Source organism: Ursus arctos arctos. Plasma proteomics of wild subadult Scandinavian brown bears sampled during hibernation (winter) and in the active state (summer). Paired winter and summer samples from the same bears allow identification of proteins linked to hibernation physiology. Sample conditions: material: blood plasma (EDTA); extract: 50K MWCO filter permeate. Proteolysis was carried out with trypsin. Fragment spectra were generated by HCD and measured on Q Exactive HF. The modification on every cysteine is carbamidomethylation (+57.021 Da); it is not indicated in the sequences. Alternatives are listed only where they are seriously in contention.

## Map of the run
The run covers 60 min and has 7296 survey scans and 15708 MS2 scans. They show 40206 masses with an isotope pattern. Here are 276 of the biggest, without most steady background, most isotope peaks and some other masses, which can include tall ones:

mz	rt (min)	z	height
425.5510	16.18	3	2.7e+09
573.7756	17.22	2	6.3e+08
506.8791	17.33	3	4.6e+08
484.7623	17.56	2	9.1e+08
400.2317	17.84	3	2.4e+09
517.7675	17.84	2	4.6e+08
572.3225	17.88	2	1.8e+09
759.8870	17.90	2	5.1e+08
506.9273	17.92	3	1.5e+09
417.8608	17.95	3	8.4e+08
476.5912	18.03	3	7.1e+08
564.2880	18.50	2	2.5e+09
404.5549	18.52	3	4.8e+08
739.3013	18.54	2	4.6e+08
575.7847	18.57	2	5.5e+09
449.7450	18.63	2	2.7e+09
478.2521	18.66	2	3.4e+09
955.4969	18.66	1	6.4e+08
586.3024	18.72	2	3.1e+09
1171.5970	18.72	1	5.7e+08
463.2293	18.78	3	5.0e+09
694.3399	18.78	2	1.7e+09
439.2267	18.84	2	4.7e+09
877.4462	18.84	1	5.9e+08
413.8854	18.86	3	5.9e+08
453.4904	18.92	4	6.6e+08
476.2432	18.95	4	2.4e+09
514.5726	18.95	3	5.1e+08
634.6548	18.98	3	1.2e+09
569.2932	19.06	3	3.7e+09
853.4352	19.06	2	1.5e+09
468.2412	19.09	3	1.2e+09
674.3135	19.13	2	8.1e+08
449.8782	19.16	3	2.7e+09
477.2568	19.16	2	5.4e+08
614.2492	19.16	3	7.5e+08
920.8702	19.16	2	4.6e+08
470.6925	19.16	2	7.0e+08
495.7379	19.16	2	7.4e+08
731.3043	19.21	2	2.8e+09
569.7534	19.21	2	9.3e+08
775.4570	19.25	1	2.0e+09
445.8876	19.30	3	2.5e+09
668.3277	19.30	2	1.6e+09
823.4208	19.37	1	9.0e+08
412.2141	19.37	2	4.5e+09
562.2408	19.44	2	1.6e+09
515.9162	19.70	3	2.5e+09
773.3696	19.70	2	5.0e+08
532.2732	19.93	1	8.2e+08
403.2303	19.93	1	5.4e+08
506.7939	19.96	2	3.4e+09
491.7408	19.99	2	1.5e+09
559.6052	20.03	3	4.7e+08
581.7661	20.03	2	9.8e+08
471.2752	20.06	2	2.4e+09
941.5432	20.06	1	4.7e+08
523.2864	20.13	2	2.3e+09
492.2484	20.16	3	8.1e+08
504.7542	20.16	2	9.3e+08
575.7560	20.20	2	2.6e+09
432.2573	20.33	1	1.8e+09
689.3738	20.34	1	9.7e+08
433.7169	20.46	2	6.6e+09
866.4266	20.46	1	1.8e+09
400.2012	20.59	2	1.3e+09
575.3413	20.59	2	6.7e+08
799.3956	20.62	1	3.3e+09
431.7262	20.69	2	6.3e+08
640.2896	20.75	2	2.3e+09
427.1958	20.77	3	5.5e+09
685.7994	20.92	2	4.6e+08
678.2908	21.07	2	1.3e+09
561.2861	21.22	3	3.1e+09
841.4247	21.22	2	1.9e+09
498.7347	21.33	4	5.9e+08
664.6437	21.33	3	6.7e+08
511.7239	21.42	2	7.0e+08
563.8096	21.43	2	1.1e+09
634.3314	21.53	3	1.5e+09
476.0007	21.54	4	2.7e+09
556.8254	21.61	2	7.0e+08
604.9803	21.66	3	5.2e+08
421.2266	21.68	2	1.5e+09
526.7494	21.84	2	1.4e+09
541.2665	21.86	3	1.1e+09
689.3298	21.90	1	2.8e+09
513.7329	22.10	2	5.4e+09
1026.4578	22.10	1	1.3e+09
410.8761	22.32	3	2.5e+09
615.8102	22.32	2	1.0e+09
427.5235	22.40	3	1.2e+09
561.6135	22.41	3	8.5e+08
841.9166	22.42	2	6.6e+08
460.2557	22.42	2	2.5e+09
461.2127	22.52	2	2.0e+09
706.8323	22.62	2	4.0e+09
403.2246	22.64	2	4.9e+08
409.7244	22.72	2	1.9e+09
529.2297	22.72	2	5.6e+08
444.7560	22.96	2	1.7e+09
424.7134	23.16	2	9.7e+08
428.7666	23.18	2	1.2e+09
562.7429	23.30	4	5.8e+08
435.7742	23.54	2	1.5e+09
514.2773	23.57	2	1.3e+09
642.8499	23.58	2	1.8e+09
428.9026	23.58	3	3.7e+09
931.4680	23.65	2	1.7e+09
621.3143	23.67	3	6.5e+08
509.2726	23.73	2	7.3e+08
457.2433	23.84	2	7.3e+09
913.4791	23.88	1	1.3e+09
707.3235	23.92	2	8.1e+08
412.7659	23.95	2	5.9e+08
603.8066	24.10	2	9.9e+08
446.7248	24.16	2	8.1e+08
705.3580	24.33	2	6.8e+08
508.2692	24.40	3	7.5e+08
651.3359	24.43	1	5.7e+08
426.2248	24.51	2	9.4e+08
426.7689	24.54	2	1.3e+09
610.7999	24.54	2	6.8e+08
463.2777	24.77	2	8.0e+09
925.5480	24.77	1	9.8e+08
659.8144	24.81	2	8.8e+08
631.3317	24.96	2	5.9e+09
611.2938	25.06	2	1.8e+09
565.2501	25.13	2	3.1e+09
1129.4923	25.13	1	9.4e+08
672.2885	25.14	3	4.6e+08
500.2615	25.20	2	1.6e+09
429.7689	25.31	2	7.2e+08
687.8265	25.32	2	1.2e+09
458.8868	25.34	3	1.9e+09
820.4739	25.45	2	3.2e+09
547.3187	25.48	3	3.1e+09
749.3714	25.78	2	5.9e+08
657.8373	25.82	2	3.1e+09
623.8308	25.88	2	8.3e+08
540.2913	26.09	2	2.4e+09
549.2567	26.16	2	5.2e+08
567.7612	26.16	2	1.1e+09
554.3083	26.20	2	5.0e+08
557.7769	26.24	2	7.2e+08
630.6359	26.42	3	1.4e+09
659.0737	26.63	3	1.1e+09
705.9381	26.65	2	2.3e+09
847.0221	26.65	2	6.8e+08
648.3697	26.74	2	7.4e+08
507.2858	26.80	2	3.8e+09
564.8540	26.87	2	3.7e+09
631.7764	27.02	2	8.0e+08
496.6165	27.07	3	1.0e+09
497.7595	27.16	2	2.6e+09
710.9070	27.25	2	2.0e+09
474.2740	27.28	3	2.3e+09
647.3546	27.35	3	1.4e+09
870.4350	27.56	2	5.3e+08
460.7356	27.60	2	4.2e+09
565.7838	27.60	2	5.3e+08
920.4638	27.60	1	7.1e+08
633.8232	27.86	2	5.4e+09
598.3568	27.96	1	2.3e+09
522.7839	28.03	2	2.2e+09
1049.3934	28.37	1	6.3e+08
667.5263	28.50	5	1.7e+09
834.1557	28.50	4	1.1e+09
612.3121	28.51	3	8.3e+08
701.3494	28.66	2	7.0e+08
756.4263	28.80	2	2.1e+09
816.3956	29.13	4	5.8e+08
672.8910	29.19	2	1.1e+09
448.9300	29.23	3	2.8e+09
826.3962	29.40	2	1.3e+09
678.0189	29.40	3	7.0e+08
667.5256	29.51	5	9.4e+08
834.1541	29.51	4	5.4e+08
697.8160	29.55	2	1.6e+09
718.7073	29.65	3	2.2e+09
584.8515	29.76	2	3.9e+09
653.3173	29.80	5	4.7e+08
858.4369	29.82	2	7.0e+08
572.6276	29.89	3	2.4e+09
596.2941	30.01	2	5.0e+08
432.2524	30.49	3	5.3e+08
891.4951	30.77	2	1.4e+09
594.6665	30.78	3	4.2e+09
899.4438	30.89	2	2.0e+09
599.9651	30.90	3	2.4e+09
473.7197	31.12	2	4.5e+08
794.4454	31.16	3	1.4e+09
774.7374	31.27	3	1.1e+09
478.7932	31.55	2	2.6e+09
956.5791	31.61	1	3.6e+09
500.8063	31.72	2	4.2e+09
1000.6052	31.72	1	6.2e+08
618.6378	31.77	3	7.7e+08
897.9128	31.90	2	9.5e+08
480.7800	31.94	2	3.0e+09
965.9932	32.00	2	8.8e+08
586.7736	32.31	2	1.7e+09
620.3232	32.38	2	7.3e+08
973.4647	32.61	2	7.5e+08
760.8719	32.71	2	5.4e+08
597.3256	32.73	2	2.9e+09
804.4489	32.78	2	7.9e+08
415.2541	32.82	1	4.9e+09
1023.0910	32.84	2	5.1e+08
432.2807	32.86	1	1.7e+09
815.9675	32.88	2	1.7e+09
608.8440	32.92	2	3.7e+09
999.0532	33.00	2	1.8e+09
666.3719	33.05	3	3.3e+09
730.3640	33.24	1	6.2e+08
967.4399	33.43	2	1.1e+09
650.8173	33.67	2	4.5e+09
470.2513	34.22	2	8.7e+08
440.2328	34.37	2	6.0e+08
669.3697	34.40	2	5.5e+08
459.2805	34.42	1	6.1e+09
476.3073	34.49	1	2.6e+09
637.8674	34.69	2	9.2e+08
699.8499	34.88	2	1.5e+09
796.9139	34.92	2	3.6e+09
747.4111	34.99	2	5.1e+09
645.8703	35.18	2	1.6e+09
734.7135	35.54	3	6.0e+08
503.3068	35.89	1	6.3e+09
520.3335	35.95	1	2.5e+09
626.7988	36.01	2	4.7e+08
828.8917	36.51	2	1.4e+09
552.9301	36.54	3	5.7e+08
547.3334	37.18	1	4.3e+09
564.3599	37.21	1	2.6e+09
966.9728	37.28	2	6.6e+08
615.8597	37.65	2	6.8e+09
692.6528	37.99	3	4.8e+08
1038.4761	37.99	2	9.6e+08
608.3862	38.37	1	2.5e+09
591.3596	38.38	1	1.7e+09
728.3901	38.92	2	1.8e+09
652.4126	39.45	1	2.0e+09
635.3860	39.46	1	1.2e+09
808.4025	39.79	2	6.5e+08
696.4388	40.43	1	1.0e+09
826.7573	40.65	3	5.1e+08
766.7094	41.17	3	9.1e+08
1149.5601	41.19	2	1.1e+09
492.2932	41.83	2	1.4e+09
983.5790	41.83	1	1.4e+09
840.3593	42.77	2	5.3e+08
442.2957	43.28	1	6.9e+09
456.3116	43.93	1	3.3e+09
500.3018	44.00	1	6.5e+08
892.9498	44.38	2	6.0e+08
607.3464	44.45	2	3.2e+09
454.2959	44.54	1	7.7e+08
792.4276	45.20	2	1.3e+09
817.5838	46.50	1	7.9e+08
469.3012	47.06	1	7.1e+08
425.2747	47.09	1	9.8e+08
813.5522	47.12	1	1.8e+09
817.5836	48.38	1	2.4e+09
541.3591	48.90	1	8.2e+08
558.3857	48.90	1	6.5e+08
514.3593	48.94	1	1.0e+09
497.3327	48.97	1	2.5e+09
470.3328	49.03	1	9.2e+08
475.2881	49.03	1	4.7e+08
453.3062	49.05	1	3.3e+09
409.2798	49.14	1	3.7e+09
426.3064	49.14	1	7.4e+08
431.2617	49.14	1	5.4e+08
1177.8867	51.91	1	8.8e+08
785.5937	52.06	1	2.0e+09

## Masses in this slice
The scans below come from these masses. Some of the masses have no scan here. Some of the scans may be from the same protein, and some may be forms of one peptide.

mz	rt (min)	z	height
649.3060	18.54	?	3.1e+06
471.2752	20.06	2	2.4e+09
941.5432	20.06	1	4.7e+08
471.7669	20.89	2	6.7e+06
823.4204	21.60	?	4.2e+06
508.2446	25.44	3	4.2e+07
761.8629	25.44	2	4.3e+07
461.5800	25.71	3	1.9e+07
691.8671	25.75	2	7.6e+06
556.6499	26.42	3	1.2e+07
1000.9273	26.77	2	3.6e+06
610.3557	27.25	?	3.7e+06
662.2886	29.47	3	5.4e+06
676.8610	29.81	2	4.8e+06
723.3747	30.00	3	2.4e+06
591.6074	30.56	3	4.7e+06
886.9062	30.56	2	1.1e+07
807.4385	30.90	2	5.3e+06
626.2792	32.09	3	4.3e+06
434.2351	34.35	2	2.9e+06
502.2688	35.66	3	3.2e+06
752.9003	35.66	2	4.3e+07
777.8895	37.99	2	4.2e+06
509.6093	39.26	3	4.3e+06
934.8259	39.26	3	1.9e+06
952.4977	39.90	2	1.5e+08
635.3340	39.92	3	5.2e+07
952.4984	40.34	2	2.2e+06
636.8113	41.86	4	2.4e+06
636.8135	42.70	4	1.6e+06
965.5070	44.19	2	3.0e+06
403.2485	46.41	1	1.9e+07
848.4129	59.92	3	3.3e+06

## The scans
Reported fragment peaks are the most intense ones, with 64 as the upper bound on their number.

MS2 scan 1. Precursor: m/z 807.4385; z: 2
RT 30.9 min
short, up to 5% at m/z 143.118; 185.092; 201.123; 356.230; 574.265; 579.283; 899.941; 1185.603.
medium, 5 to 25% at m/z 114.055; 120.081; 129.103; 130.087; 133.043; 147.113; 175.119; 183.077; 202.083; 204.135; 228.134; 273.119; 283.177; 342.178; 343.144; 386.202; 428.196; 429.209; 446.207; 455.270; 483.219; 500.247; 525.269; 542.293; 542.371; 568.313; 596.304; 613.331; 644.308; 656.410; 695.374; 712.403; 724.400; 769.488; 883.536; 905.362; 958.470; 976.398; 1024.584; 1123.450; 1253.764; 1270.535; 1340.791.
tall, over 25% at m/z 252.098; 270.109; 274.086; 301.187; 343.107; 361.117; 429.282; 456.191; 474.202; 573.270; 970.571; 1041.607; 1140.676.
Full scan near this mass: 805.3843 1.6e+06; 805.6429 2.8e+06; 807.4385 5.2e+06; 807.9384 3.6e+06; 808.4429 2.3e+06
Peak annotations:
  456.191 b4-H2O+
  301.187 y3+
  1041.607 y10+
  343.107 b3-H2O+
  474.202 b4+
  361.117 b3+
  1140.676 y11+
  274.086 b2+
  573.270 b5+
  970.571 y9+
  429.282 y4+
  133.043 immonium C(cam)
  129.103 y1-H2O+
  204.135 y2+
  656.410 y6+
  228.134 internal NL
  883.536 y8+
  147.113 y1+
  644.308 b6+
  958.470 b9+
  446.207 a4+
  1340.791 y13+
  1253.764 y12+
  1024.584 y10-NH3+
  202.083 internal SN
  429.209 internal SNLN
  769.488 y7+
  114.055 b1+
  342.178 internal NLN
  283.177 y3-H2O+
  542.371 y5+
  273.119 internal ASN
  130.087 y1-NH3+
  386.202 internal ASNL
  201.123 internal SL
  356.230 internal NLK
  1185.603 b11+
Matches: {"(+42.01)-ACSLVASNLNLKPGK": "very strong, 99%"}

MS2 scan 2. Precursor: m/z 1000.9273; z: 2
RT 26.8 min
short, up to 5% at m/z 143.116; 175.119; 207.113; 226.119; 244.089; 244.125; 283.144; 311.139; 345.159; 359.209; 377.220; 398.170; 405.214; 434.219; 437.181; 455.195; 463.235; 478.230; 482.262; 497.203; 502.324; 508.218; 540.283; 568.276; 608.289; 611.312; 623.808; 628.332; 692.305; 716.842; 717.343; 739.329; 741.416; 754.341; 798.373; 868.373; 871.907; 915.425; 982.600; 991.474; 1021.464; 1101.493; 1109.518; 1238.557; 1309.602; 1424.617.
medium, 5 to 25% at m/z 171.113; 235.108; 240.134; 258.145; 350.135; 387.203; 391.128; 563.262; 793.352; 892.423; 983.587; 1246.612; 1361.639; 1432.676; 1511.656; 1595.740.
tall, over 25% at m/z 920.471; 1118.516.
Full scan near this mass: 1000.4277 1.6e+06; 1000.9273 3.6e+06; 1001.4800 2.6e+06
Peak annotations:
  391.128 b3+
  1511.656 y14+
  244.089 b2+
  1109.518 y10+
  608.289 y6+
  868.373 y8+
  1309.602 y12+
  739.329 y7+
  1238.557 y11+
  1424.617 y13+
Matches: {"DQM(+15.99)VSDAELQEMSTEGSK": "strong, 90%"}

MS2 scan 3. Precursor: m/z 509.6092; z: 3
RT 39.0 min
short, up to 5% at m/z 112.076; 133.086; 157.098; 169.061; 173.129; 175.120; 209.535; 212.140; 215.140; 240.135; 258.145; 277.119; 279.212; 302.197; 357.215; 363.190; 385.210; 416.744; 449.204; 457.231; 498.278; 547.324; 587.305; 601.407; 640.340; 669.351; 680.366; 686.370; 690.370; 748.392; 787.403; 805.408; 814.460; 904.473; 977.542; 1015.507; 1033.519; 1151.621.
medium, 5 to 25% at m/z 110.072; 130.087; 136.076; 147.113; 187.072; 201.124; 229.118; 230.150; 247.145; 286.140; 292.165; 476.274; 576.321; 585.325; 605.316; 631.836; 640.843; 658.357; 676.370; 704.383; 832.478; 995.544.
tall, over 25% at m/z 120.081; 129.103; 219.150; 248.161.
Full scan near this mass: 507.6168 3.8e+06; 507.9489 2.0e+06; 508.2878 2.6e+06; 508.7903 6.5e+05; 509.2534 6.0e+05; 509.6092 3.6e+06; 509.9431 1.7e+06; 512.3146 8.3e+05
Peak annotations:
  120.081 immonium F
  219.150 a2+
  248.161 y2+
  129.103 y1-H2O+
  704.383 y6+
  136.076 immonium Y
  130.087 y1-NH3+
  147.113 y1+
  995.544 y8+
  286.140 internal VEG
  247.145 b2+
  832.478 y7+
  292.165 internal YK
  605.316 y5+
  640.843 y11++
  187.072 internal EG
  230.150 y2-H2O+
  631.836 y11-H2O++
  576.321 y10++
  201.124 internal VE-CO
  229.118 internal VE
  476.274 y4+
  363.190 y3+
  498.278 y8++
  686.370 y6-H2O+
  357.215 internal KVE
  169.061 internal EG-H2O
  449.204 internal EGVY
  587.305 y5-H2O+
  690.370 y12++
  416.744 y7++
  640.340 b11++
  157.098 internal GV
  457.231 internal VELD
  977.542 y8-H2O+
  385.210 internal VEGV
Matches: {"FVEGVYKVELDTK": "very strong, 99%"}

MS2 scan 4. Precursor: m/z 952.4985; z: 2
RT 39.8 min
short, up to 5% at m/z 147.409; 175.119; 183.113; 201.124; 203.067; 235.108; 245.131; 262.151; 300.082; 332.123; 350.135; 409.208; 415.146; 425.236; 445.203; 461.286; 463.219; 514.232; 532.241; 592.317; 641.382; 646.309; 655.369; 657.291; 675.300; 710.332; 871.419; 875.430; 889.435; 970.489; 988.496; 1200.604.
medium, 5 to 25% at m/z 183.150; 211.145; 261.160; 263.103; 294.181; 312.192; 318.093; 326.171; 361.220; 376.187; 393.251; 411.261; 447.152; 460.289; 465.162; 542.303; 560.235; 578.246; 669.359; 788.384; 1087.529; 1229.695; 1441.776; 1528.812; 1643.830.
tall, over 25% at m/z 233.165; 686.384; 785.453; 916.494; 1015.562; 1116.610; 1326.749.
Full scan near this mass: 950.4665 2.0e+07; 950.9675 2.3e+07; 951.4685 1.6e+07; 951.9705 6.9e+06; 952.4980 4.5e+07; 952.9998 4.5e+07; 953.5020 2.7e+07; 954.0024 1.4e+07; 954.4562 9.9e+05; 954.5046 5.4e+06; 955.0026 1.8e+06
Peak annotations:
  1326.749 y12+
  686.384 y6+
  916.494 y8+
  1116.610 y10+
  1015.562 y9+
  233.165 a2+
  785.453 y7+
  261.160 b2+
  183.150 internal PI-CO
  578.246 b5+
  376.187 b3+
  465.162 internal FDSD
  1229.695 y11+
  211.145 internal PI
  294.181 internal PIT-H2O
  312.192 internal PIT
  560.235 b5-H2O+
  460.289 y4+
  1643.830 y15+
  1441.776 y13+
  263.103 internal FD
  411.261 internal PITV
  669.359 y6-NH3+
  1528.812 y14+
  326.171 internal DPI
  361.220 y3+
  788.384 b7+
  542.303 internal PITVM
  318.093 internal DSD
  175.119 y1+
  262.151 y2+
  675.300 b6+
  300.082 internal DSD-H2O
  350.135 internal FDS
  463.219 b4+
  871.419 b8-H2O+
  1200.604 b11-H2O+
  970.489 b9-H2O+
  183.113 internal TV-H2O
  889.435 b8+
  203.067 internal DS
  415.146 internal DSDP
  988.496 b9+
  201.124 internal TV
  655.369 y12-NH3++
  332.123 internal FDS-H2O
  235.108 internal FD-CO
  657.291 b6-H2O+
Matches: {"LFDSDPITVMVPEVVSR": "very strong, 99%"}

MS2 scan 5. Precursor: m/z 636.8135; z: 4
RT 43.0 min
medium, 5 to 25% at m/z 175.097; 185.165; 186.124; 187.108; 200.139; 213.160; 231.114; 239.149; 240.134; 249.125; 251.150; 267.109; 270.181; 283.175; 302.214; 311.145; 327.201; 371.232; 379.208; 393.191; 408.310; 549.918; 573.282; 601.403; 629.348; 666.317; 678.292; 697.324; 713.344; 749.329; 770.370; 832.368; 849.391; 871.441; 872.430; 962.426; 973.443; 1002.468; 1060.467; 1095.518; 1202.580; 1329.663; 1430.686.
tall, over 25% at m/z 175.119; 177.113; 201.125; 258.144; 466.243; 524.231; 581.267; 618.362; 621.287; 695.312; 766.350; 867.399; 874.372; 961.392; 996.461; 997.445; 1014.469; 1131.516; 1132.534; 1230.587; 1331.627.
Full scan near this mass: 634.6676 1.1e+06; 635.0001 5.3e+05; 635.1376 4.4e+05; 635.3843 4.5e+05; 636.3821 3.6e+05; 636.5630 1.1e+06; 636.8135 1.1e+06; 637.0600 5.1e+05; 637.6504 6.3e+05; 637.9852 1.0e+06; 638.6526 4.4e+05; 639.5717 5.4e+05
Peak annotations:
  695.312 y6+
  466.243 y4+
  867.399 y8+
  766.350 y7+
  1014.469 y9+
  201.125 b2+
  1331.627 b12+
  175.119 y1+
  258.144 b3+
  581.267 y5+
  997.445 y9-NH3+
  996.461 y9-H2O+
  1430.686 b13+
  749.329 y7-NH3+
  1202.580 b11+
  249.125 internal FT
  666.317 b12++
  849.391 y8-H2O+
  240.134 b3-H2O+
  678.292 y6-NH3+
  267.109 internal HE
  379.208 y3+
  231.114 internal FT-H2O
  1095.518 y10-H2O+
  371.232 b4+
Matches: {"SLGISPFHEYAEVVFTANDSGFR via the M+1 peak": "very strong, 99%"}

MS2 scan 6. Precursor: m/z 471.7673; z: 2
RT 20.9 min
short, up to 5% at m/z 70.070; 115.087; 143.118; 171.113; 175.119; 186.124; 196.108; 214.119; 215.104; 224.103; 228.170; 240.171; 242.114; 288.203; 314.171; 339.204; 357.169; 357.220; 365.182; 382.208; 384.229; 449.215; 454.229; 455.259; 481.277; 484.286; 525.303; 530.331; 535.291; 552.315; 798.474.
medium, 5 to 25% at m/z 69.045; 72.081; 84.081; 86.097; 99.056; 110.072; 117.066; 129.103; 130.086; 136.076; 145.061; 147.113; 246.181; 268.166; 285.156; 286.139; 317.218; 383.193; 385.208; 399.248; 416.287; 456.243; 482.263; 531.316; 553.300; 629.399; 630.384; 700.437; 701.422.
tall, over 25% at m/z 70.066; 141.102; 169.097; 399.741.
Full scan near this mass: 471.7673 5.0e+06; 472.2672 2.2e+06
Peak annotations:
  70.066 immonium P
  169.097 internal PA
  399.741 y8++
  141.102 internal PA-CO
  701.422 y7+
  147.113 y1+
  630.384 y6+
  117.066 a2+
  72.081 immonium V
  383.193 internal PAVN(+0.98)
  129.103 y1-H2O+
  84.081 immonium K-NH3
  130.086 y1-NH3+
  246.181 y2+
  416.287 y4+
  385.208 internal AVN(+0.98)V
  145.061 b2+
  317.218 y3+
  531.316 y5+
  553.300 internal PAVN(+0.98)VA
  286.139 internal AVN(+0.98)
  268.166 internal PAV
  482.263 internal PAVN(+0.98)V
  798.474 y8+
  224.103 b3-H2O+
  171.113 internal AV
  214.119 a3+
  314.171 internal VN(+0.98)V
  143.118 internal AV-CO
  228.170 y2-H2O+
  215.104 internal VN(+0.98)
  242.114 b3+
Matches: {"GSPAVN(+0.98)VAVK": "very strong, 98%"}

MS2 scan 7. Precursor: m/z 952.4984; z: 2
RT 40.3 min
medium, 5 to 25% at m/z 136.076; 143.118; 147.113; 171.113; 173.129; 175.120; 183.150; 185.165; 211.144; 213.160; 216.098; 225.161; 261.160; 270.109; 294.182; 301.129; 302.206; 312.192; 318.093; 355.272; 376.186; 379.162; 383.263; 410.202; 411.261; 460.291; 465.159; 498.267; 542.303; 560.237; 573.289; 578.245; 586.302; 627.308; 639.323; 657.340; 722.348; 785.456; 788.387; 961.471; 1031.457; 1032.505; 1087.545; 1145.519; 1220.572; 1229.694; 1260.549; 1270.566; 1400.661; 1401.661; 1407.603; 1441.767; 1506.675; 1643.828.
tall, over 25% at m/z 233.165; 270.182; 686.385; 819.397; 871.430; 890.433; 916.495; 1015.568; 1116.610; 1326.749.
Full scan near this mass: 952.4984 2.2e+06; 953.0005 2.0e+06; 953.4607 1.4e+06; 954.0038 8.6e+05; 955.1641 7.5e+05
Same precursor as scan 4. The peaks in common include scan 4's y7+, y8+, y9+, y10+, y11+, y12+, y13+ and y15+.
Peak annotations:
  1326.749 y12+
  1116.610 y10+
  686.385 y6+
  916.495 y8+
  1015.568 y9+
  871.430 b8-H2O+
  233.165 a2+
  785.456 y7+
  261.160 b2+
  183.150 internal PI-CO
  465.159 internal FDSD
  1229.694 y11+
  175.120 y1+
  376.186 b3+
  578.245 b5+
  211.144 internal PI
  460.291 y4+
  1441.767 y13+
  312.192 internal PIT
  560.237 b5-H2O+
  411.261 internal PITV
  294.182 internal PIT-H2O
  1643.828 y15+
  542.303 internal PITVM
  788.387 b7+
  318.093 internal DSD
Matches: {"LFDSDPITVMVPEVVSR": "very strong, 99%"}
Probably mixed in: DSPVVFDFVEDTESYR (2+), giving y9+ 1145.519, y10+ 1260.549, y11+ 1407.603, y12+ 1506.675

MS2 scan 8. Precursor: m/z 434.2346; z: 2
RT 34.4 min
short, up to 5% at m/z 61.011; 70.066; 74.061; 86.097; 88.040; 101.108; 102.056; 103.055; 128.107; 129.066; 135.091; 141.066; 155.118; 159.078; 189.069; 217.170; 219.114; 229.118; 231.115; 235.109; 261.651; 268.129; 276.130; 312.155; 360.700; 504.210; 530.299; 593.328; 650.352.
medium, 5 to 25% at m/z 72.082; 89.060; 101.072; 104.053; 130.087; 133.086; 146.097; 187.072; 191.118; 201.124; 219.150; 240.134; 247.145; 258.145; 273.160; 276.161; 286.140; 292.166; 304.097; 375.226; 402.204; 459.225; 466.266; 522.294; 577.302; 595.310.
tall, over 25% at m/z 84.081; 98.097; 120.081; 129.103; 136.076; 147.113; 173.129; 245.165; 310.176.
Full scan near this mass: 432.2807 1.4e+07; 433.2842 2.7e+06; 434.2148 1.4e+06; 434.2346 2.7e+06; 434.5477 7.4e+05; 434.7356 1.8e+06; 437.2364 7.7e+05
Peak annotations:
  120.081 immonium F
  245.165 a2+
  129.103 y1-H2O+
  147.113 y1+
  136.076 immonium Y
  310.176 y2+
  84.081 immonium K-NH3
  273.160 b2+
  130.087 y1-NH3+
  72.082 immonium V
  459.225 b4+
  146.097 a1+
  201.124 internal VE-CO
  595.310 y5+
  286.140 internal VEG
  187.072 internal EG
  466.266 y4+
  577.302 y5-H2O+
  402.204 b3+
  292.166 y2-H2O+
  229.118 internal VE
  268.129 internal VEG-H2O
  159.078 internal EG-CO
  102.056 immonium E
  101.108 immonium K
Matches: {"(+26.02)-FVEGVYK": "strong, 85%", "another sequence or form": "very weak, 15%"}

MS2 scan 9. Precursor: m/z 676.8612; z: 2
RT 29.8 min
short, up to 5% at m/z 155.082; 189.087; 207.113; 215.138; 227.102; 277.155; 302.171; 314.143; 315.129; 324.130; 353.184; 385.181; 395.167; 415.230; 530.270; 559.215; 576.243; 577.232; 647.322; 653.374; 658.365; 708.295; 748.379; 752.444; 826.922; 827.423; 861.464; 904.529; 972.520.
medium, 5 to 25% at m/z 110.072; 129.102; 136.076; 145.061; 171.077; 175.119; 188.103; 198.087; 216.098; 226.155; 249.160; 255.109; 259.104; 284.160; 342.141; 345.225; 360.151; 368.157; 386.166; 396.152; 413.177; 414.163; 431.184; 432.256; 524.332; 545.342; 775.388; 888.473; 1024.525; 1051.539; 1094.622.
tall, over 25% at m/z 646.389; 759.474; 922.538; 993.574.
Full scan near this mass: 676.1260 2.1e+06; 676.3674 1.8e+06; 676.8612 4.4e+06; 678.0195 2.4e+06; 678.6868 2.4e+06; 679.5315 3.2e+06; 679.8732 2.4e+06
Peak annotations:
  922.538 y8+
  759.474 y7+
  646.389 y6+
  993.574 y9+
  136.076 immonium Y
  175.119 y1+
  545.342 y5+
  432.256 y4+
  1094.622 y10+
  413.177 b5-H2O+
  216.098 internal NT
  342.141 b4-H2O+
  284.160 internal TIS-H2O
  259.104 b3+
  360.151 b4+
  145.061 b2+
  414.163 b5-NH3+
  198.087 internal NT-H2O
  345.225 y3+
  431.184 b5+
  188.103 internal NT-CO
  249.160 internal YL-CO
  277.155 internal YL
  415.230 y4-NH3+
  576.243 b6-H2O+
  904.529 y8-H2O+
  577.232 b6-NH3+
  302.171 internal TIS
  215.138 internal LT
Matches: {"SGNTAYLTISGLR": "moderate, 75%", "another sequence or form": "very weak, 25%"}

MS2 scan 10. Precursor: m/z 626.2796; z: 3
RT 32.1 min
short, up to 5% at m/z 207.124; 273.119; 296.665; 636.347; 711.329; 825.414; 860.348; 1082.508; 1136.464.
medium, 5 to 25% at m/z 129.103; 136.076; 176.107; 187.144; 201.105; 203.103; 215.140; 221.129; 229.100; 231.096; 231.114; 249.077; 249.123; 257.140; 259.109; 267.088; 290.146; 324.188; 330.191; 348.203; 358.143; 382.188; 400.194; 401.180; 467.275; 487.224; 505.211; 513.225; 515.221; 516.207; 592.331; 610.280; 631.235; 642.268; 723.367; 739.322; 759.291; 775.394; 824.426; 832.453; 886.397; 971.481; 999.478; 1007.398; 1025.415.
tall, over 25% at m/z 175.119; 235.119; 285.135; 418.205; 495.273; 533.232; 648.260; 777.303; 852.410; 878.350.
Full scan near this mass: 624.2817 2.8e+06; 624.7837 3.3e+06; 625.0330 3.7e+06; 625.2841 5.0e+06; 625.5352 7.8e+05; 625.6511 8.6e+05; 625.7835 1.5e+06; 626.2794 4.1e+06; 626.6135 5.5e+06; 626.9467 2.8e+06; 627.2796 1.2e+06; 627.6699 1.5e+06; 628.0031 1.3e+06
Peak annotations:
  418.205 y3+
  533.232 y4+
  648.260 y5+
  777.303 y6+
  878.350 y7+
  175.119 y1+
  235.119 internal PH
  285.135 internal HF
  852.410 b7+
  495.273 b4+
  739.322 internal PHFPME
  257.140 internal HF-CO
  759.291 y6-H2O+
  382.188 internal PHF
  358.143 internal PME
  348.203 b3+
  290.146 y2+
  1025.415 y8+
  999.478 b8+
  723.367 b6+
  401.180 y3-NH3+
  505.211 internal FPME
  516.207 y4-NH3+
  467.275 a4+
  249.123 internal FT
  221.129 internal FT-CO
  330.191 b3-H2O+
  610.280 internal PHFPM
  231.114 internal FT-H2O
  515.221 y4-H2O+
  592.331 b5+
  971.481 a8+
  513.225 internal HFPM
  229.100 internal PM
  631.235 y5-NH3+
  400.194 y3-H2O+
  201.105 internal PM-CO
  273.119 y2-NH3+
  296.665 b5++
  207.124 internal PH-CO
  1082.508 b9-H2O+
Matches: {"LPHFPMEFTEDN(+0.98)QDR": "very strong, 98%"}

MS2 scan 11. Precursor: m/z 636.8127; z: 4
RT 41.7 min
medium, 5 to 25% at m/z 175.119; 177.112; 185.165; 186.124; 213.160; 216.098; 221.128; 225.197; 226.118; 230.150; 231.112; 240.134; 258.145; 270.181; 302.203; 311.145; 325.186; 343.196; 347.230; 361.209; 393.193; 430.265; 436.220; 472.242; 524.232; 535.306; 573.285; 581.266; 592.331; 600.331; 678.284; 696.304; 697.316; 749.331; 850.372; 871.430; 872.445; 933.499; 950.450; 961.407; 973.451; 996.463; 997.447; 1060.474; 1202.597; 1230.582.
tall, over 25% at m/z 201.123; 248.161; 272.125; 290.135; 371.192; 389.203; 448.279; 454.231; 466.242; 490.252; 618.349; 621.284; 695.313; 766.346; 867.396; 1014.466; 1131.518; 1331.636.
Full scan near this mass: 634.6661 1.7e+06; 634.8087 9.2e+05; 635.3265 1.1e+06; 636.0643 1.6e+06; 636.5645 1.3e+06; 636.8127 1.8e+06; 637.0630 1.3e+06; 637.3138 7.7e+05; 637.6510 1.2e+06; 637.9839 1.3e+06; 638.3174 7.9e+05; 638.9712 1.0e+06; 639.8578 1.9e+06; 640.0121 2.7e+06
Peak annotations:
  466.242 y4+
  695.313 y6+
  867.396 y8+
  201.123 b2+
  766.346 y7+
  1014.466 y9+
  1331.636 b12+
  581.266 y5+
  175.119 y1+
  258.145 b3+
  230.150 a3+
  997.447 y9-NH3+
  996.463 y9-H2O+
  678.284 y6-NH3+
  850.372 y8-NH3+
  1202.597 b11+
  240.134 b3-H2O+
Matches: {"SLGISPFHEYAEVVFTANDSGFR via the M+1 peak": "very strong, 99%"}

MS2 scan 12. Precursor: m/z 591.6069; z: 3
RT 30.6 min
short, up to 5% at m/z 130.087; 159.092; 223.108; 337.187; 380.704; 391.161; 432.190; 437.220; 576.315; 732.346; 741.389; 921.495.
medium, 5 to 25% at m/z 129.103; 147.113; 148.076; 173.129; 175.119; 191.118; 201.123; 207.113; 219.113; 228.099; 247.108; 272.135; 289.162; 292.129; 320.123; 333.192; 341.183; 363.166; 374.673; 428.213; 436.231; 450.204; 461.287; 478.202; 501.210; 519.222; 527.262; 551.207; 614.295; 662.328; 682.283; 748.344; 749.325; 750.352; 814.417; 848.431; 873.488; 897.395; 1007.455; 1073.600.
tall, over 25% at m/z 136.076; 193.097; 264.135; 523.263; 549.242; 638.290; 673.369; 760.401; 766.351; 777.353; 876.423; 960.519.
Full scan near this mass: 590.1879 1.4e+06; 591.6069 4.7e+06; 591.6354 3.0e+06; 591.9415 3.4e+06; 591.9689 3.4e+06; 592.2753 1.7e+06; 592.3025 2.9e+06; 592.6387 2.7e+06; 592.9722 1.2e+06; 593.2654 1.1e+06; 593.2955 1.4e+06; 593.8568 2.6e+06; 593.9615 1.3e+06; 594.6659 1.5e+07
Peak annotations:
  777.353 b7+
  876.423 b8+
  523.263 y4+
  638.290 y5+
  766.351 y6+
  549.242 b5+
  749.325 y6-NH3+
  662.328 b6+
  478.202 b4+
  175.119 y1+
  848.431 a8+
  748.344 y6-H2O+
  897.395 y7+
  436.231 y3+
  374.673 y6-H2O++
  1007.455 b9+
  289.162 y2+
  272.135 y2-NH3+
Matches: {"(-17.03)-QQTHALDVMQDSFNR": "very strong, 99%"}

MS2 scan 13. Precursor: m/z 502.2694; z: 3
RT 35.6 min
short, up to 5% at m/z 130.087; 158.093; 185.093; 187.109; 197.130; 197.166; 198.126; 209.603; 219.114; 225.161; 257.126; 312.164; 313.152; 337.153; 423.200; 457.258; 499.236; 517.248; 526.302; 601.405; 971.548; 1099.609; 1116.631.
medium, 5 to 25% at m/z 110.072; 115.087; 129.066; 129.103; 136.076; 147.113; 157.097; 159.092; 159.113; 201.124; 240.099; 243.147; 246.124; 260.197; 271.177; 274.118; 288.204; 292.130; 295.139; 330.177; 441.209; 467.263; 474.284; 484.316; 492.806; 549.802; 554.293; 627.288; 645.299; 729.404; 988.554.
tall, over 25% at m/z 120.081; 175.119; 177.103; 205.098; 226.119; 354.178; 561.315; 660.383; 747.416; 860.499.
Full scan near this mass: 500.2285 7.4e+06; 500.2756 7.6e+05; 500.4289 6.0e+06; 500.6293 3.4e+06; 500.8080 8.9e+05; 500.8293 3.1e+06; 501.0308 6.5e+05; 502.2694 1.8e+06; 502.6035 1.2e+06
Peak annotations:
  747.416 y6+
  561.315 y4+
  177.103 a2+
  120.081 immonium F
  660.383 y5+
  205.098 b2+
  226.119 internal PQ
  175.119 y1+
  860.499 y7+
  354.178 internal PQQ
  474.284 y3+
  988.554 y8+
  159.113 internal SV-CO
  441.209 internal SPQQ
  288.204 y2+
  274.118 b3-H2O+
  271.177 y2-NH3+
  627.288 b6-H2O+
  292.130 b3+
  159.092 immonium W
  554.293 internal PQQIS
  295.139 internal SPQ-H2O
  201.124 internal IS
  645.299 b6+
  467.263 internal PQQI
  729.404 y6-H2O+
  157.097 internal SP-CO
  549.802 y9-H2O++
  187.109 internal SV
  313.152 internal SPQ
  185.093 internal SP
  158.093 y1-NH3+
  198.126 internal PQ-CO
  499.236 b5-H2O+
  257.126 internal QQ
  457.258 y3-NH3+
Matches: {"GFSPQQISVSWLR": "very strong, 99%"}

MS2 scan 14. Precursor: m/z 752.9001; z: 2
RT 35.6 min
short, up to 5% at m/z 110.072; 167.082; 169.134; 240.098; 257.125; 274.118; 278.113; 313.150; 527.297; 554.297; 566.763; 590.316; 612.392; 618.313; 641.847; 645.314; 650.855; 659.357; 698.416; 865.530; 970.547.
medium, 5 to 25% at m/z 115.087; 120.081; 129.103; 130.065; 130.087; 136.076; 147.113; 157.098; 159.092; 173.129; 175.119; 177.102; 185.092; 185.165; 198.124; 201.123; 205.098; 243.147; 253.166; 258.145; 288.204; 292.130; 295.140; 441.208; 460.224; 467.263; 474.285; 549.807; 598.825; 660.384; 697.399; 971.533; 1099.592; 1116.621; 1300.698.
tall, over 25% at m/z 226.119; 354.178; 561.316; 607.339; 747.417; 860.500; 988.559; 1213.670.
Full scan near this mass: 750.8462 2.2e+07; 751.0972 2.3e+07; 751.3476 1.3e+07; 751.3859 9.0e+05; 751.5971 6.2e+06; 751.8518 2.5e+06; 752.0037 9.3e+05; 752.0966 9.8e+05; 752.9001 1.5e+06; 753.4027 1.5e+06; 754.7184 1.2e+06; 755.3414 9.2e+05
The same neutral mass as scan 13, in a different charge state and at about the same time. Recurring here: that scan's y1+, y2+, y3+, y4+, y5+, y6+, y7+ and y8+.
Peak annotations:
  747.417 y6+
  988.559 y8+
  860.500 y7+
  226.119 internal PQ
  1213.670 y10+
  561.316 y4+
  607.339 y10++
  354.178 internal PQQ
  120.081 immonium F
  205.098 b2+
  177.102 a2+
  1116.621 y9+
  598.825 y10-NH3++
  660.384 y5+
  175.119 y1+
  295.140 internal SPQ-H2O
  1099.592 y9-NH3+
  549.807 y9-H2O++
  173.129 internal IS-CO
  198.124 internal PQ-CO
  971.533 y8-NH3+
  441.208 internal SPQQ
  467.263 internal PQQI
  474.285 y3+
  292.130 b3+
  1300.698 y11+
  288.204 y2+
  201.123 internal IS
  159.092 immonium W
  185.092 internal SP
  157.098 internal SP-CO
  554.297 internal PQQIS
  274.118 b3-H2O+
  970.547 y8-H2O+
  313.150 internal SPQ
  257.125 internal QQ
  641.847 y11-H2O++
  650.855 y11++
  167.082 internal SP-H2O
Matches: {"GFSPQQISVSWLR": "very strong, 99%"}

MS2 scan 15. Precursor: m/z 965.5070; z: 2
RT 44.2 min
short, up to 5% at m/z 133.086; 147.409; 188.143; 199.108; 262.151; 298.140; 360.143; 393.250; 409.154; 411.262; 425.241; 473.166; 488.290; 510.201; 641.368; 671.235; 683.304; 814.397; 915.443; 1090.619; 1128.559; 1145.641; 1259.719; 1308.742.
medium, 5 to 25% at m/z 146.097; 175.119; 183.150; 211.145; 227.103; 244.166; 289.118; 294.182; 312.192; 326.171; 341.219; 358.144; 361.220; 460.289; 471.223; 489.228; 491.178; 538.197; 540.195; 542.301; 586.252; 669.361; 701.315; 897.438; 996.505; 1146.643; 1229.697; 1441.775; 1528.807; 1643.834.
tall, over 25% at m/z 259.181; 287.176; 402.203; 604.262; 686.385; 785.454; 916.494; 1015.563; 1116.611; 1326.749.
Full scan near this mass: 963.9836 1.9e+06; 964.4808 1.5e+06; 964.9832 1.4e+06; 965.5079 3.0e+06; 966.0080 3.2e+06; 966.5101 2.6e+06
Against scan 4, the neutral mass is about 26.02 Da heavier. The peaks in common include that scan's y8+, y9+, y10+, y11+, y12+, y13+, y14+ and y15+. Moved by the same mass: that scan's b2+ to 287.176, b3+ to 402.203, b5+ to 604.262, b6+ to 701.315, b7+ to 814.397.
Peak annotations:
  1326.749 y12+
  686.385 y6+
  604.262 b5+
  259.181 a2+
  916.494 y8+
  1116.611 y10+
  402.203 b3+
  287.176 b2+
  1015.563 y9+
  785.454 y7+
  586.252 b5-H2O+
  227.103 internal PE
  701.315 b6+
  897.438 b8-H2O+
  183.150 internal PI-CO
  1643.834 y15+
  294.182 internal PIT-H2O
  1229.697 y11+
  996.505 b9-H2O+
  312.192 internal PIT
  460.289 y4+
  1441.775 y13+
  1528.807 y14+
  211.145 internal PI
  175.119 y1+
  542.301 internal PITVM
  326.171 internal DPI
  669.361 y6-NH3+
  471.223 b4-H2O+
  361.220 y3+
  411.262 internal PITV
  641.368 internal PITVMV
  262.151 y2+
  814.397 b7+
  199.108 internal PE-CO
  425.241 internal VPEV
  915.443 b8+
  683.304 b6-H2O+
  1308.742 y12-H2O+
Matches: {"(+26.02)-LFDSDPITVMVPEVVSR": "strong, 90%"}

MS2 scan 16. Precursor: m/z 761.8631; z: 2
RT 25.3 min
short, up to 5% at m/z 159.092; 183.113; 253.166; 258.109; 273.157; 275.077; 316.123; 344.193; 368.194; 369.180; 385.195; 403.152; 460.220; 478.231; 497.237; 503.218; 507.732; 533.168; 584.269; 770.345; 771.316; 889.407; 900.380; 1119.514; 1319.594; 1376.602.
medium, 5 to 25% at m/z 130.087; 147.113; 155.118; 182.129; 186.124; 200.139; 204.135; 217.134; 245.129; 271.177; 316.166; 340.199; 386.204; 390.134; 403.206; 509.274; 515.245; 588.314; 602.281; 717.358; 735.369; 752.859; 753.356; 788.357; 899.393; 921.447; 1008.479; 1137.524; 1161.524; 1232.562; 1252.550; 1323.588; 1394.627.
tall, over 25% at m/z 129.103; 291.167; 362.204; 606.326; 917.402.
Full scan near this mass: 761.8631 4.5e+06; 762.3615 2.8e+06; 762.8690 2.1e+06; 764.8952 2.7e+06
Peak annotations:
  606.326 y6+
  129.103 y1-H2O+
  291.167 y3+
  917.402 b8+
  362.204 y4+
  204.135 y2+
  1323.588 y12+
  1008.479 y9+
  1394.627 y13+
  735.369 y7+
  386.204 b4+
  147.113 y1+
  1137.524 y10+
  717.358 y7-H2O+
  921.447 y8+
  1252.550 y11+
  588.314 y6-H2O+
  788.357 b7+
  200.139 b2+
  130.087 y1-NH3+
  753.356 prec-NH3++
  271.177 b3+
  316.166 internal PFA
  245.129 internal PF
  1232.562 b11+
  752.859 prec-H2O++
  509.274 y5+
  899.393 b8-H2O+
  217.134 internal PF-CO
  186.124 y2-H2O+
  1161.524 b10+
  602.281 b6+
  515.245 b5+
  182.129 b2-H2O+
  253.166 b3-H2O+
  183.113 b2-NH3+
  497.237 b5-H2O+
  507.732 b9++
  900.380 b8-NH3+
  159.092 immonium W
  889.407 a8+
  1119.514 y10-H2O+
  1319.594 b12+
  369.180 b4-NH3+
  770.345 b7-H2O+
  1376.602 b13+
  258.109 internal AAD
  344.193 y4-H2O+
  273.157 y3-H2O+
  584.269 b6-H2O+
  460.220 internal PFASG
Matches: {"KAADESWEPFASGK": "very strong, 99%"}

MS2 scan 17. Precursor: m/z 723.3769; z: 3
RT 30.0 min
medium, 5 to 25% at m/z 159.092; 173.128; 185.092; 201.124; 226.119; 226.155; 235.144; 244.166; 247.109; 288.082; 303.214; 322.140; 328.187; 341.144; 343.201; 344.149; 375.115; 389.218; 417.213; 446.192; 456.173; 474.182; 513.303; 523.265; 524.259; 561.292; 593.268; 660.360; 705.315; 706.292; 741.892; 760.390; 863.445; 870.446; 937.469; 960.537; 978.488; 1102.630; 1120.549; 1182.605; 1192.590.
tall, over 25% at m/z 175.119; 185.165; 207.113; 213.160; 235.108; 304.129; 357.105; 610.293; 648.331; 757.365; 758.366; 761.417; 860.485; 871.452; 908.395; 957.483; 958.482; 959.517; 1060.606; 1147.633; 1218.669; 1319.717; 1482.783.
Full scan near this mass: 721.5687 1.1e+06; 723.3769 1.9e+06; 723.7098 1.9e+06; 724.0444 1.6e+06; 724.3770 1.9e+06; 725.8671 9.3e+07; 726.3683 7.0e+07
Peak annotations:
  185.165 a2+
  1147.633 y10+
  860.485 y7+
  1319.717 y12+
  1482.783 y13+
  1218.669 y11+
  761.417 y6+
  648.331 y5+
  213.160 b2+
  175.119 y1+
  1060.606 y9+
  741.892 y13++
  978.488 y18++
  303.214 y2+
  375.115 internal DDGS
  660.360 y12++
  328.187 b3+
  288.082 internal DDG
Matches: {"VLDDGSVYTASTVVLSEEKR": "very strong, 99%"}

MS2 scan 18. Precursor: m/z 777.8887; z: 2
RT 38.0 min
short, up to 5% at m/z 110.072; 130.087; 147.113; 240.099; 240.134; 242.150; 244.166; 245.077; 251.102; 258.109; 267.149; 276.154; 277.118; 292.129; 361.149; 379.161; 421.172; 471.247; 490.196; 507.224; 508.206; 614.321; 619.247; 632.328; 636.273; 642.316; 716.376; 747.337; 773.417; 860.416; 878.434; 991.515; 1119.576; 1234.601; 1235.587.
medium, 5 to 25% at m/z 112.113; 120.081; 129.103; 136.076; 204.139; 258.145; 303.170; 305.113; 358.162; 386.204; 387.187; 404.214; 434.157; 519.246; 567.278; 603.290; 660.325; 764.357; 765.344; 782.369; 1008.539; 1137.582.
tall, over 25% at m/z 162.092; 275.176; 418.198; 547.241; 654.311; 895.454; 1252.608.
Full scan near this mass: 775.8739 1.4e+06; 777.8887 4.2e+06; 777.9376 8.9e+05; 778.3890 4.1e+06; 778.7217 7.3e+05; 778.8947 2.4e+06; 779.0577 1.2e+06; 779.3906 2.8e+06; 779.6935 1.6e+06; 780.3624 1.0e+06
Peak annotations:
  275.176 a2+
  547.241 b4+
  418.198 b3+
  895.454 y7+
  1252.608 y10+
  654.311 y5+
  303.170 b2+
  782.369 y6+
  660.325 b5+
  765.344 y6-NH3+
  567.278 y4+
  1008.539 y8+
  358.162 internal DEL
  519.246 a4+
  136.076 immonium Y
  387.187 y3-NH3+
  112.113 a1+
  1137.582 y9+
  129.103 y1-H2O+
  404.214 y3+
  386.204 y3-H2O+
  764.357 y6-H2O+
  258.145 y2-H2O+
  245.077 internal DE
  147.113 y1+
  1235.587 y10-NH3+
  379.161 internal QSY
  276.154 y2+
  292.129 internal YQ
  258.109 internal QE
  632.328 a5+
  130.087 y1-NH3+
  471.247 internal DELL
  242.150 internal LQ
  1119.576 y9-H2O+
  508.206 internal SYQE
  1234.601 y10-H2O+
  773.417 b6+
  361.149 internal QSY-H2O
  251.102 internal SY
  421.172 internal YQE
  878.434 y7-NH3+
  642.316 b5-H2O+
  507.224 internal QSYQ
  991.515 y8-NH3+
  240.099 internal QE-H2O
Matches: {"(+26.02)-LYDELLQSYQEK": "strong, 85%", "another sequence or form": "very weak, 15%"}

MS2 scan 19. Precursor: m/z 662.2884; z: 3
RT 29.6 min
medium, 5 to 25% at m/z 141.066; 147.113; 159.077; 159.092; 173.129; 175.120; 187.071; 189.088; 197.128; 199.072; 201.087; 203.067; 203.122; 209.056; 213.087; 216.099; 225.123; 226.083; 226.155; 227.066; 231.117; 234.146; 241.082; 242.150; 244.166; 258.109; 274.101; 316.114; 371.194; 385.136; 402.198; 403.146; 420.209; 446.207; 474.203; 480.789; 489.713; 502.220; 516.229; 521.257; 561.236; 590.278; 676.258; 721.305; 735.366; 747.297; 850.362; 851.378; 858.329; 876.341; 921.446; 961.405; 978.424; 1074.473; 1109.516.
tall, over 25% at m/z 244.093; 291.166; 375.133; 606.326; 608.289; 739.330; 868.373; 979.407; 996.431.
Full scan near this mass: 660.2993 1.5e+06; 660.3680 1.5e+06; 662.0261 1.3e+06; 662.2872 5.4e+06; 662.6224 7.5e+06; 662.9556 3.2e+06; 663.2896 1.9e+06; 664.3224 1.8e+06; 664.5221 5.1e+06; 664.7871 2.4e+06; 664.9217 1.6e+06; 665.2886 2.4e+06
Compared with scan 2, the neutral mass is about 16.00 Da lighter. The peaks in common include scan 2's b2+, y6+, y7+, y8+ and y10+. Shifted by that mass: that scan's b3+ to 375.133.
Peak annotations:
  244.093 b2+
  868.373 y8+
  739.330 y7+
  608.289 y6+
  375.133 b3+
  291.166 y3+
  979.407 y9-NH3+
  996.431 y9+
  521.257 y5+
  420.209 y4+
  850.362 y8-H2O+
  876.341 b8+
  227.066 b2-NH3+
  474.203 b4+
  1109.516 y10+
  242.150 internal LQ
  403.146 internal SDAE
  747.297 b7+
  147.113 y1+
  187.071 internal DA
  203.122 internal MV-CO
  274.101 internal SDA
  978.424 y9-H2O+
  258.109 internal QE
  489.713 y9-H2O++
  201.087 internal AE
  316.114 internal DAE
  402.198 y4-H2O+
  226.083 b2-H2O+
  234.146 y2+
  203.067 internal SD
  858.329 b8-H2O+
  159.077 internal DA-CO
  590.278 y6-H2O+
  676.258 b6+
  371.194 internal ELQ
  561.236 b5+
  216.099 a2+
  446.207 a4+
  189.088 internal ST
  231.117 internal MV
Matches: {"DQMVSDAELQEMSTEGSK": "very strong, 99%"}

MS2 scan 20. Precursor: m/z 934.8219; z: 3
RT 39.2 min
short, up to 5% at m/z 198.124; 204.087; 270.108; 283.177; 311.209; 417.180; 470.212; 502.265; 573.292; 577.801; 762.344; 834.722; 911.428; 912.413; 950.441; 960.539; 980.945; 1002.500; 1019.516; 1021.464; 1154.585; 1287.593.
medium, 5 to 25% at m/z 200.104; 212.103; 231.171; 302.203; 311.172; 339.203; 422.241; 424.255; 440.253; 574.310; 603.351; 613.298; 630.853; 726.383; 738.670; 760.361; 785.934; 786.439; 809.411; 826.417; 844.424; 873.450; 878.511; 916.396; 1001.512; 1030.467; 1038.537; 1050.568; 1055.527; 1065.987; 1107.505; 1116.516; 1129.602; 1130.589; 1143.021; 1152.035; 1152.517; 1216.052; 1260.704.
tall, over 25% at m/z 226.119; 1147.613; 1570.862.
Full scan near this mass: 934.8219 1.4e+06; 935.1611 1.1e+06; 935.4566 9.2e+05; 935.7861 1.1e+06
Peak annotations: no assignments
Matches: no peptide assigned

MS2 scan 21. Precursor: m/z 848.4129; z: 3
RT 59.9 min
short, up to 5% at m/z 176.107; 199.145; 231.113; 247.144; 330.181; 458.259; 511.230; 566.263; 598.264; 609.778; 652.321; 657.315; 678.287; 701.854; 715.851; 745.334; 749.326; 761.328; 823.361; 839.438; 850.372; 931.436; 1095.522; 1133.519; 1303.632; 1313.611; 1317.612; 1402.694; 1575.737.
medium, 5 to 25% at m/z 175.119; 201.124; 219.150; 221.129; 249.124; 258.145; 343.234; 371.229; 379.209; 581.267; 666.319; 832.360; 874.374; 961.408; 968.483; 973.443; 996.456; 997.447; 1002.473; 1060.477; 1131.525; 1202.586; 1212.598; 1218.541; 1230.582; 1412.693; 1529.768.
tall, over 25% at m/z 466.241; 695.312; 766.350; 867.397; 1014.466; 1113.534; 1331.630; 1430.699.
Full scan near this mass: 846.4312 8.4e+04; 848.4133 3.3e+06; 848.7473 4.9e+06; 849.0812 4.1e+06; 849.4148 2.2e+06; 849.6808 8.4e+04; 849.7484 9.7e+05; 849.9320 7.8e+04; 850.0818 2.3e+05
Peak annotations:
  1014.466 y9+
  867.397 y8+
  1331.630 b12+
  766.350 y7+
  466.241 y4+
  695.312 y6+
  1113.534 y10+
  1430.699 b13+
  258.145 b3+
  201.124 b2+
  1202.586 b11+
  581.267 y5+
  1529.768 b14+
  997.447 y9-NH3+
  666.319 b12++
  996.456 y9-H2O+
  968.483 b9+
  343.234 a4+
  175.119 y1+
  379.209 y3+
  219.150 internal VF-CO
  371.229 b4+
  1212.598 y11+
  249.124 internal FT
  221.129 internal FT-CO
  1412.693 y13+
  850.372 y8-NH3+
  678.287 y6-NH3+
  715.851 b13++
  1095.522 y10-H2O+
  749.326 y7-NH3+
  745.334 internal PFHEYA
  1402.694 a13+
  231.113 internal FT-H2O
  657.315 b12-H2O++
  1303.632 a12+
  839.438 b8+
  247.144 internal VF
  511.230 internal PFHE
  1313.611 b12-H2O+
  458.259 b5+
  1575.737 y14+
  199.145 internal VV
Matches: {"SLGISPFHEYAEVVFTANDSGFR": "very strong, 99%"}

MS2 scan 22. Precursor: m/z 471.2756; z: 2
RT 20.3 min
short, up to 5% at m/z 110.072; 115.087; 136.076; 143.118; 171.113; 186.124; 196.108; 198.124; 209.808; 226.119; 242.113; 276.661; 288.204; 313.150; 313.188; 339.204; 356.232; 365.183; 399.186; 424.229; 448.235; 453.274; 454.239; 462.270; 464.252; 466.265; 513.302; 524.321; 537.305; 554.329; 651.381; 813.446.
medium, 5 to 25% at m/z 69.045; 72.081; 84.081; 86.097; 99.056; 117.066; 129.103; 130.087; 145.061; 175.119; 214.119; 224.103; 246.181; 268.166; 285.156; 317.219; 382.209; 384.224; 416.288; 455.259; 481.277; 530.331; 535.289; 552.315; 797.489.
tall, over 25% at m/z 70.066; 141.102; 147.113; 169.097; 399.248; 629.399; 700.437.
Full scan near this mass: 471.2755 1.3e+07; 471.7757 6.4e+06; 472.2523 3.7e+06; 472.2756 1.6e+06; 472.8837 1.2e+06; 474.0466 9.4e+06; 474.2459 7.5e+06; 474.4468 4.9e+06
Compared with scan 6, this peptide measures about 0.98 Da lighter. The peaks in common include that scan's b2+, b3+, y1+, y2+, y3+ and y4+. Shifted by that mass, divided by the ion's charge: scan 6's y5+ to 530.331, y6+ to 629.399, y7+ to 700.437, y8+ to 797.489, y8++ to 399.248.
Peak annotations:
  70.066 immonium P
  399.248 y8++
  700.437 y7+
  629.399 y6+
  169.097 internal PA
  141.102 internal PA-CO
  147.113 y1+
  117.066 a2+
  129.103 y1-H2O+
  72.081 immonium V
  530.331 y5+
  84.081 immonium K-NH3
  552.315 internal PAVNVA
  285.156 a4+
  145.061 b2+
  384.224 internal AVNV
  130.087 y1-NH3+
  481.277 internal PAVNV
  246.181 y2+
  317.219 y3+
  268.166 internal PAV
  382.209 internal PAVN
  797.489 y8+
  214.119 a3+
  224.103 b3-H2O+
  416.288 y4+
  313.188 internal VNV
  313.150 b4+
  171.113 internal AV
  462.270 prec-H2O++
  513.302 y5-NH3+
  143.118 internal AV-CO
  242.113 b3+
Matches: {"GSPAVNVAVK": "very strong, 99%"}

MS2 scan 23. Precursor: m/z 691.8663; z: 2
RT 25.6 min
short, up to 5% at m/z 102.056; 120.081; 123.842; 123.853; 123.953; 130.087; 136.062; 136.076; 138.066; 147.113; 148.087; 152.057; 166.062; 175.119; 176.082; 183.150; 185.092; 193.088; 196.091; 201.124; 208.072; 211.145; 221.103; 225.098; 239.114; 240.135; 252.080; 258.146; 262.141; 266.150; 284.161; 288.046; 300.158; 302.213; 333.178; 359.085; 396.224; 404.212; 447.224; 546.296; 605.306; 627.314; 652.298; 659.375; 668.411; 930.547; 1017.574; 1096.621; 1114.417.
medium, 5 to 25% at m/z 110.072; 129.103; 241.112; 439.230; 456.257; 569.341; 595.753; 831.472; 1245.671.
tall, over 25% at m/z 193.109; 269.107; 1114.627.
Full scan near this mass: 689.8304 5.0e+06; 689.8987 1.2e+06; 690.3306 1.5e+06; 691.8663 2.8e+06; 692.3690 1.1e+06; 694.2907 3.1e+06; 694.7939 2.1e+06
Peak annotations:
  1114.627 y10+
  269.107 b2+
  110.072 immonium H
  241.112 a2+
  456.257 y4+
  831.472 y7+
  439.230 y4-NH3+
  569.341 y5+
  1245.671 y11+
  136.076 immonium Y
  1017.574 y9+
  668.411 y6+
  175.119 y1+
  1096.621 y10-H2O+
  447.224 internal PSVY
  546.296 internal PSVYV
  930.547 y8+
  284.161 internal PSV
  183.150 internal LP-CO
  266.150 internal PSV-H2O
  185.092 internal PS
  659.375 internal PSVYVL
  211.145 internal LP
Matches: {"HMPSVYVLPPSR": "very strong, 99%"}

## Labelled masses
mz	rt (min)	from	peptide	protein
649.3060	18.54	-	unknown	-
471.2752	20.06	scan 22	GSPAVNVAVK	TTR
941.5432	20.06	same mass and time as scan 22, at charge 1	GSPAVNVAVK	TTR
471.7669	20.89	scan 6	GSPAVN(+0.98)VAVK	TTR
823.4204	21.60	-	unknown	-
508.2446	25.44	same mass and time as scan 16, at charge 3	KAADESWEPFASGK	TTR
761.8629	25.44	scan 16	KAADESWEPFASGK	TTR
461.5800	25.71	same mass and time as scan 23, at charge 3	HMPSVYVLPPSR	IGHM
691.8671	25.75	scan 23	HMPSVYVLPPSR	IGHM
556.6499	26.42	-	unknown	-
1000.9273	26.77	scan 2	DQM(+15.99)VSDAELQEMSTEGSK	CLU
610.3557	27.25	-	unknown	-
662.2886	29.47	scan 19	DQMVSDAELQEMSTEGSK	CLU
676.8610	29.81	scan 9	SGNTAYLTISGLR (uncertain)	-
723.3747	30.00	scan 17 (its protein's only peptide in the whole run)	VLDDGSVYTASTVVLSEEKR	DSC3 (rests on one peptide)
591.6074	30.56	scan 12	(-17.03)-QQTHALDVMQDSFNR	CLU
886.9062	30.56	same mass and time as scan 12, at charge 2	(-17.03)-QQTHALDVMQDSFNR	CLU
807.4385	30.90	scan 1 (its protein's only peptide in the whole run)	(+42.01)-ACSLVASNLNLKPGK	LGALS1 (rests on one peptide)
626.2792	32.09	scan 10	LPHFPMEFTEDN(+0.98)QDR	CLU
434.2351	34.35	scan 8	(+26.02)-FVEGVYK	TTR
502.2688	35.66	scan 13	GFSPQQISVSWLR	IGHM
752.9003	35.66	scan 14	GFSPQQISVSWLR	IGHM
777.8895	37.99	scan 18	(+26.02)-LYDELLQSYQEK	CLU
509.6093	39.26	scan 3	FVEGVYKVELDTK	TTR
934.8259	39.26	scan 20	unknown	-
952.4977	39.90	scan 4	LFDSDPITVMVPEVVSR	CLU
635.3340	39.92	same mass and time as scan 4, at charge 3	LFDSDPITVMVPEVVSR	CLU
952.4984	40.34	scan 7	LFDSDPITVMVPEVVSR	CLU
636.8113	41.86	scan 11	SLGISPFHEYAEVVFTANDSGFR via the M+1 peak	TTR
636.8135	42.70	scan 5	SLGISPFHEYAEVVFTANDSGFR via the M+1 peak	TTR
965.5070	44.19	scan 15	(+26.02)-LFDSDPITVMVPEVVSR	CLU
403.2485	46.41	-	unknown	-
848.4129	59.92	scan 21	SLGISPFHEYAEVVFTANDSGFR	TTR

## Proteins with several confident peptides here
- Scans 2, 4, 7, 10, 12, 15, 18 and 19: 5 peptides of Clusterin (CLU, A0A8M1FGB0, Ursus maritimus). These scans cover residues 52-69, 197-211, 294-308, 366-377 and 435-451 of its 475 residues.
- Scans 3, 5, 6, 8, 11, 16, 21 and 22: 5 peptides of Transthyretin (TTR, A0A384C416, Ursus maritimus). These scans cover residues 42-51, 55-68, 84-96 and 101-123 of its 147 residues.
- Scans 13, 14 and 23: 2 peptides of Ig mu chain C region (IGHM, A0A452RQZ0, Ursus americanus). These scans cover residues 116-128 and 305-316 of its 480 residues.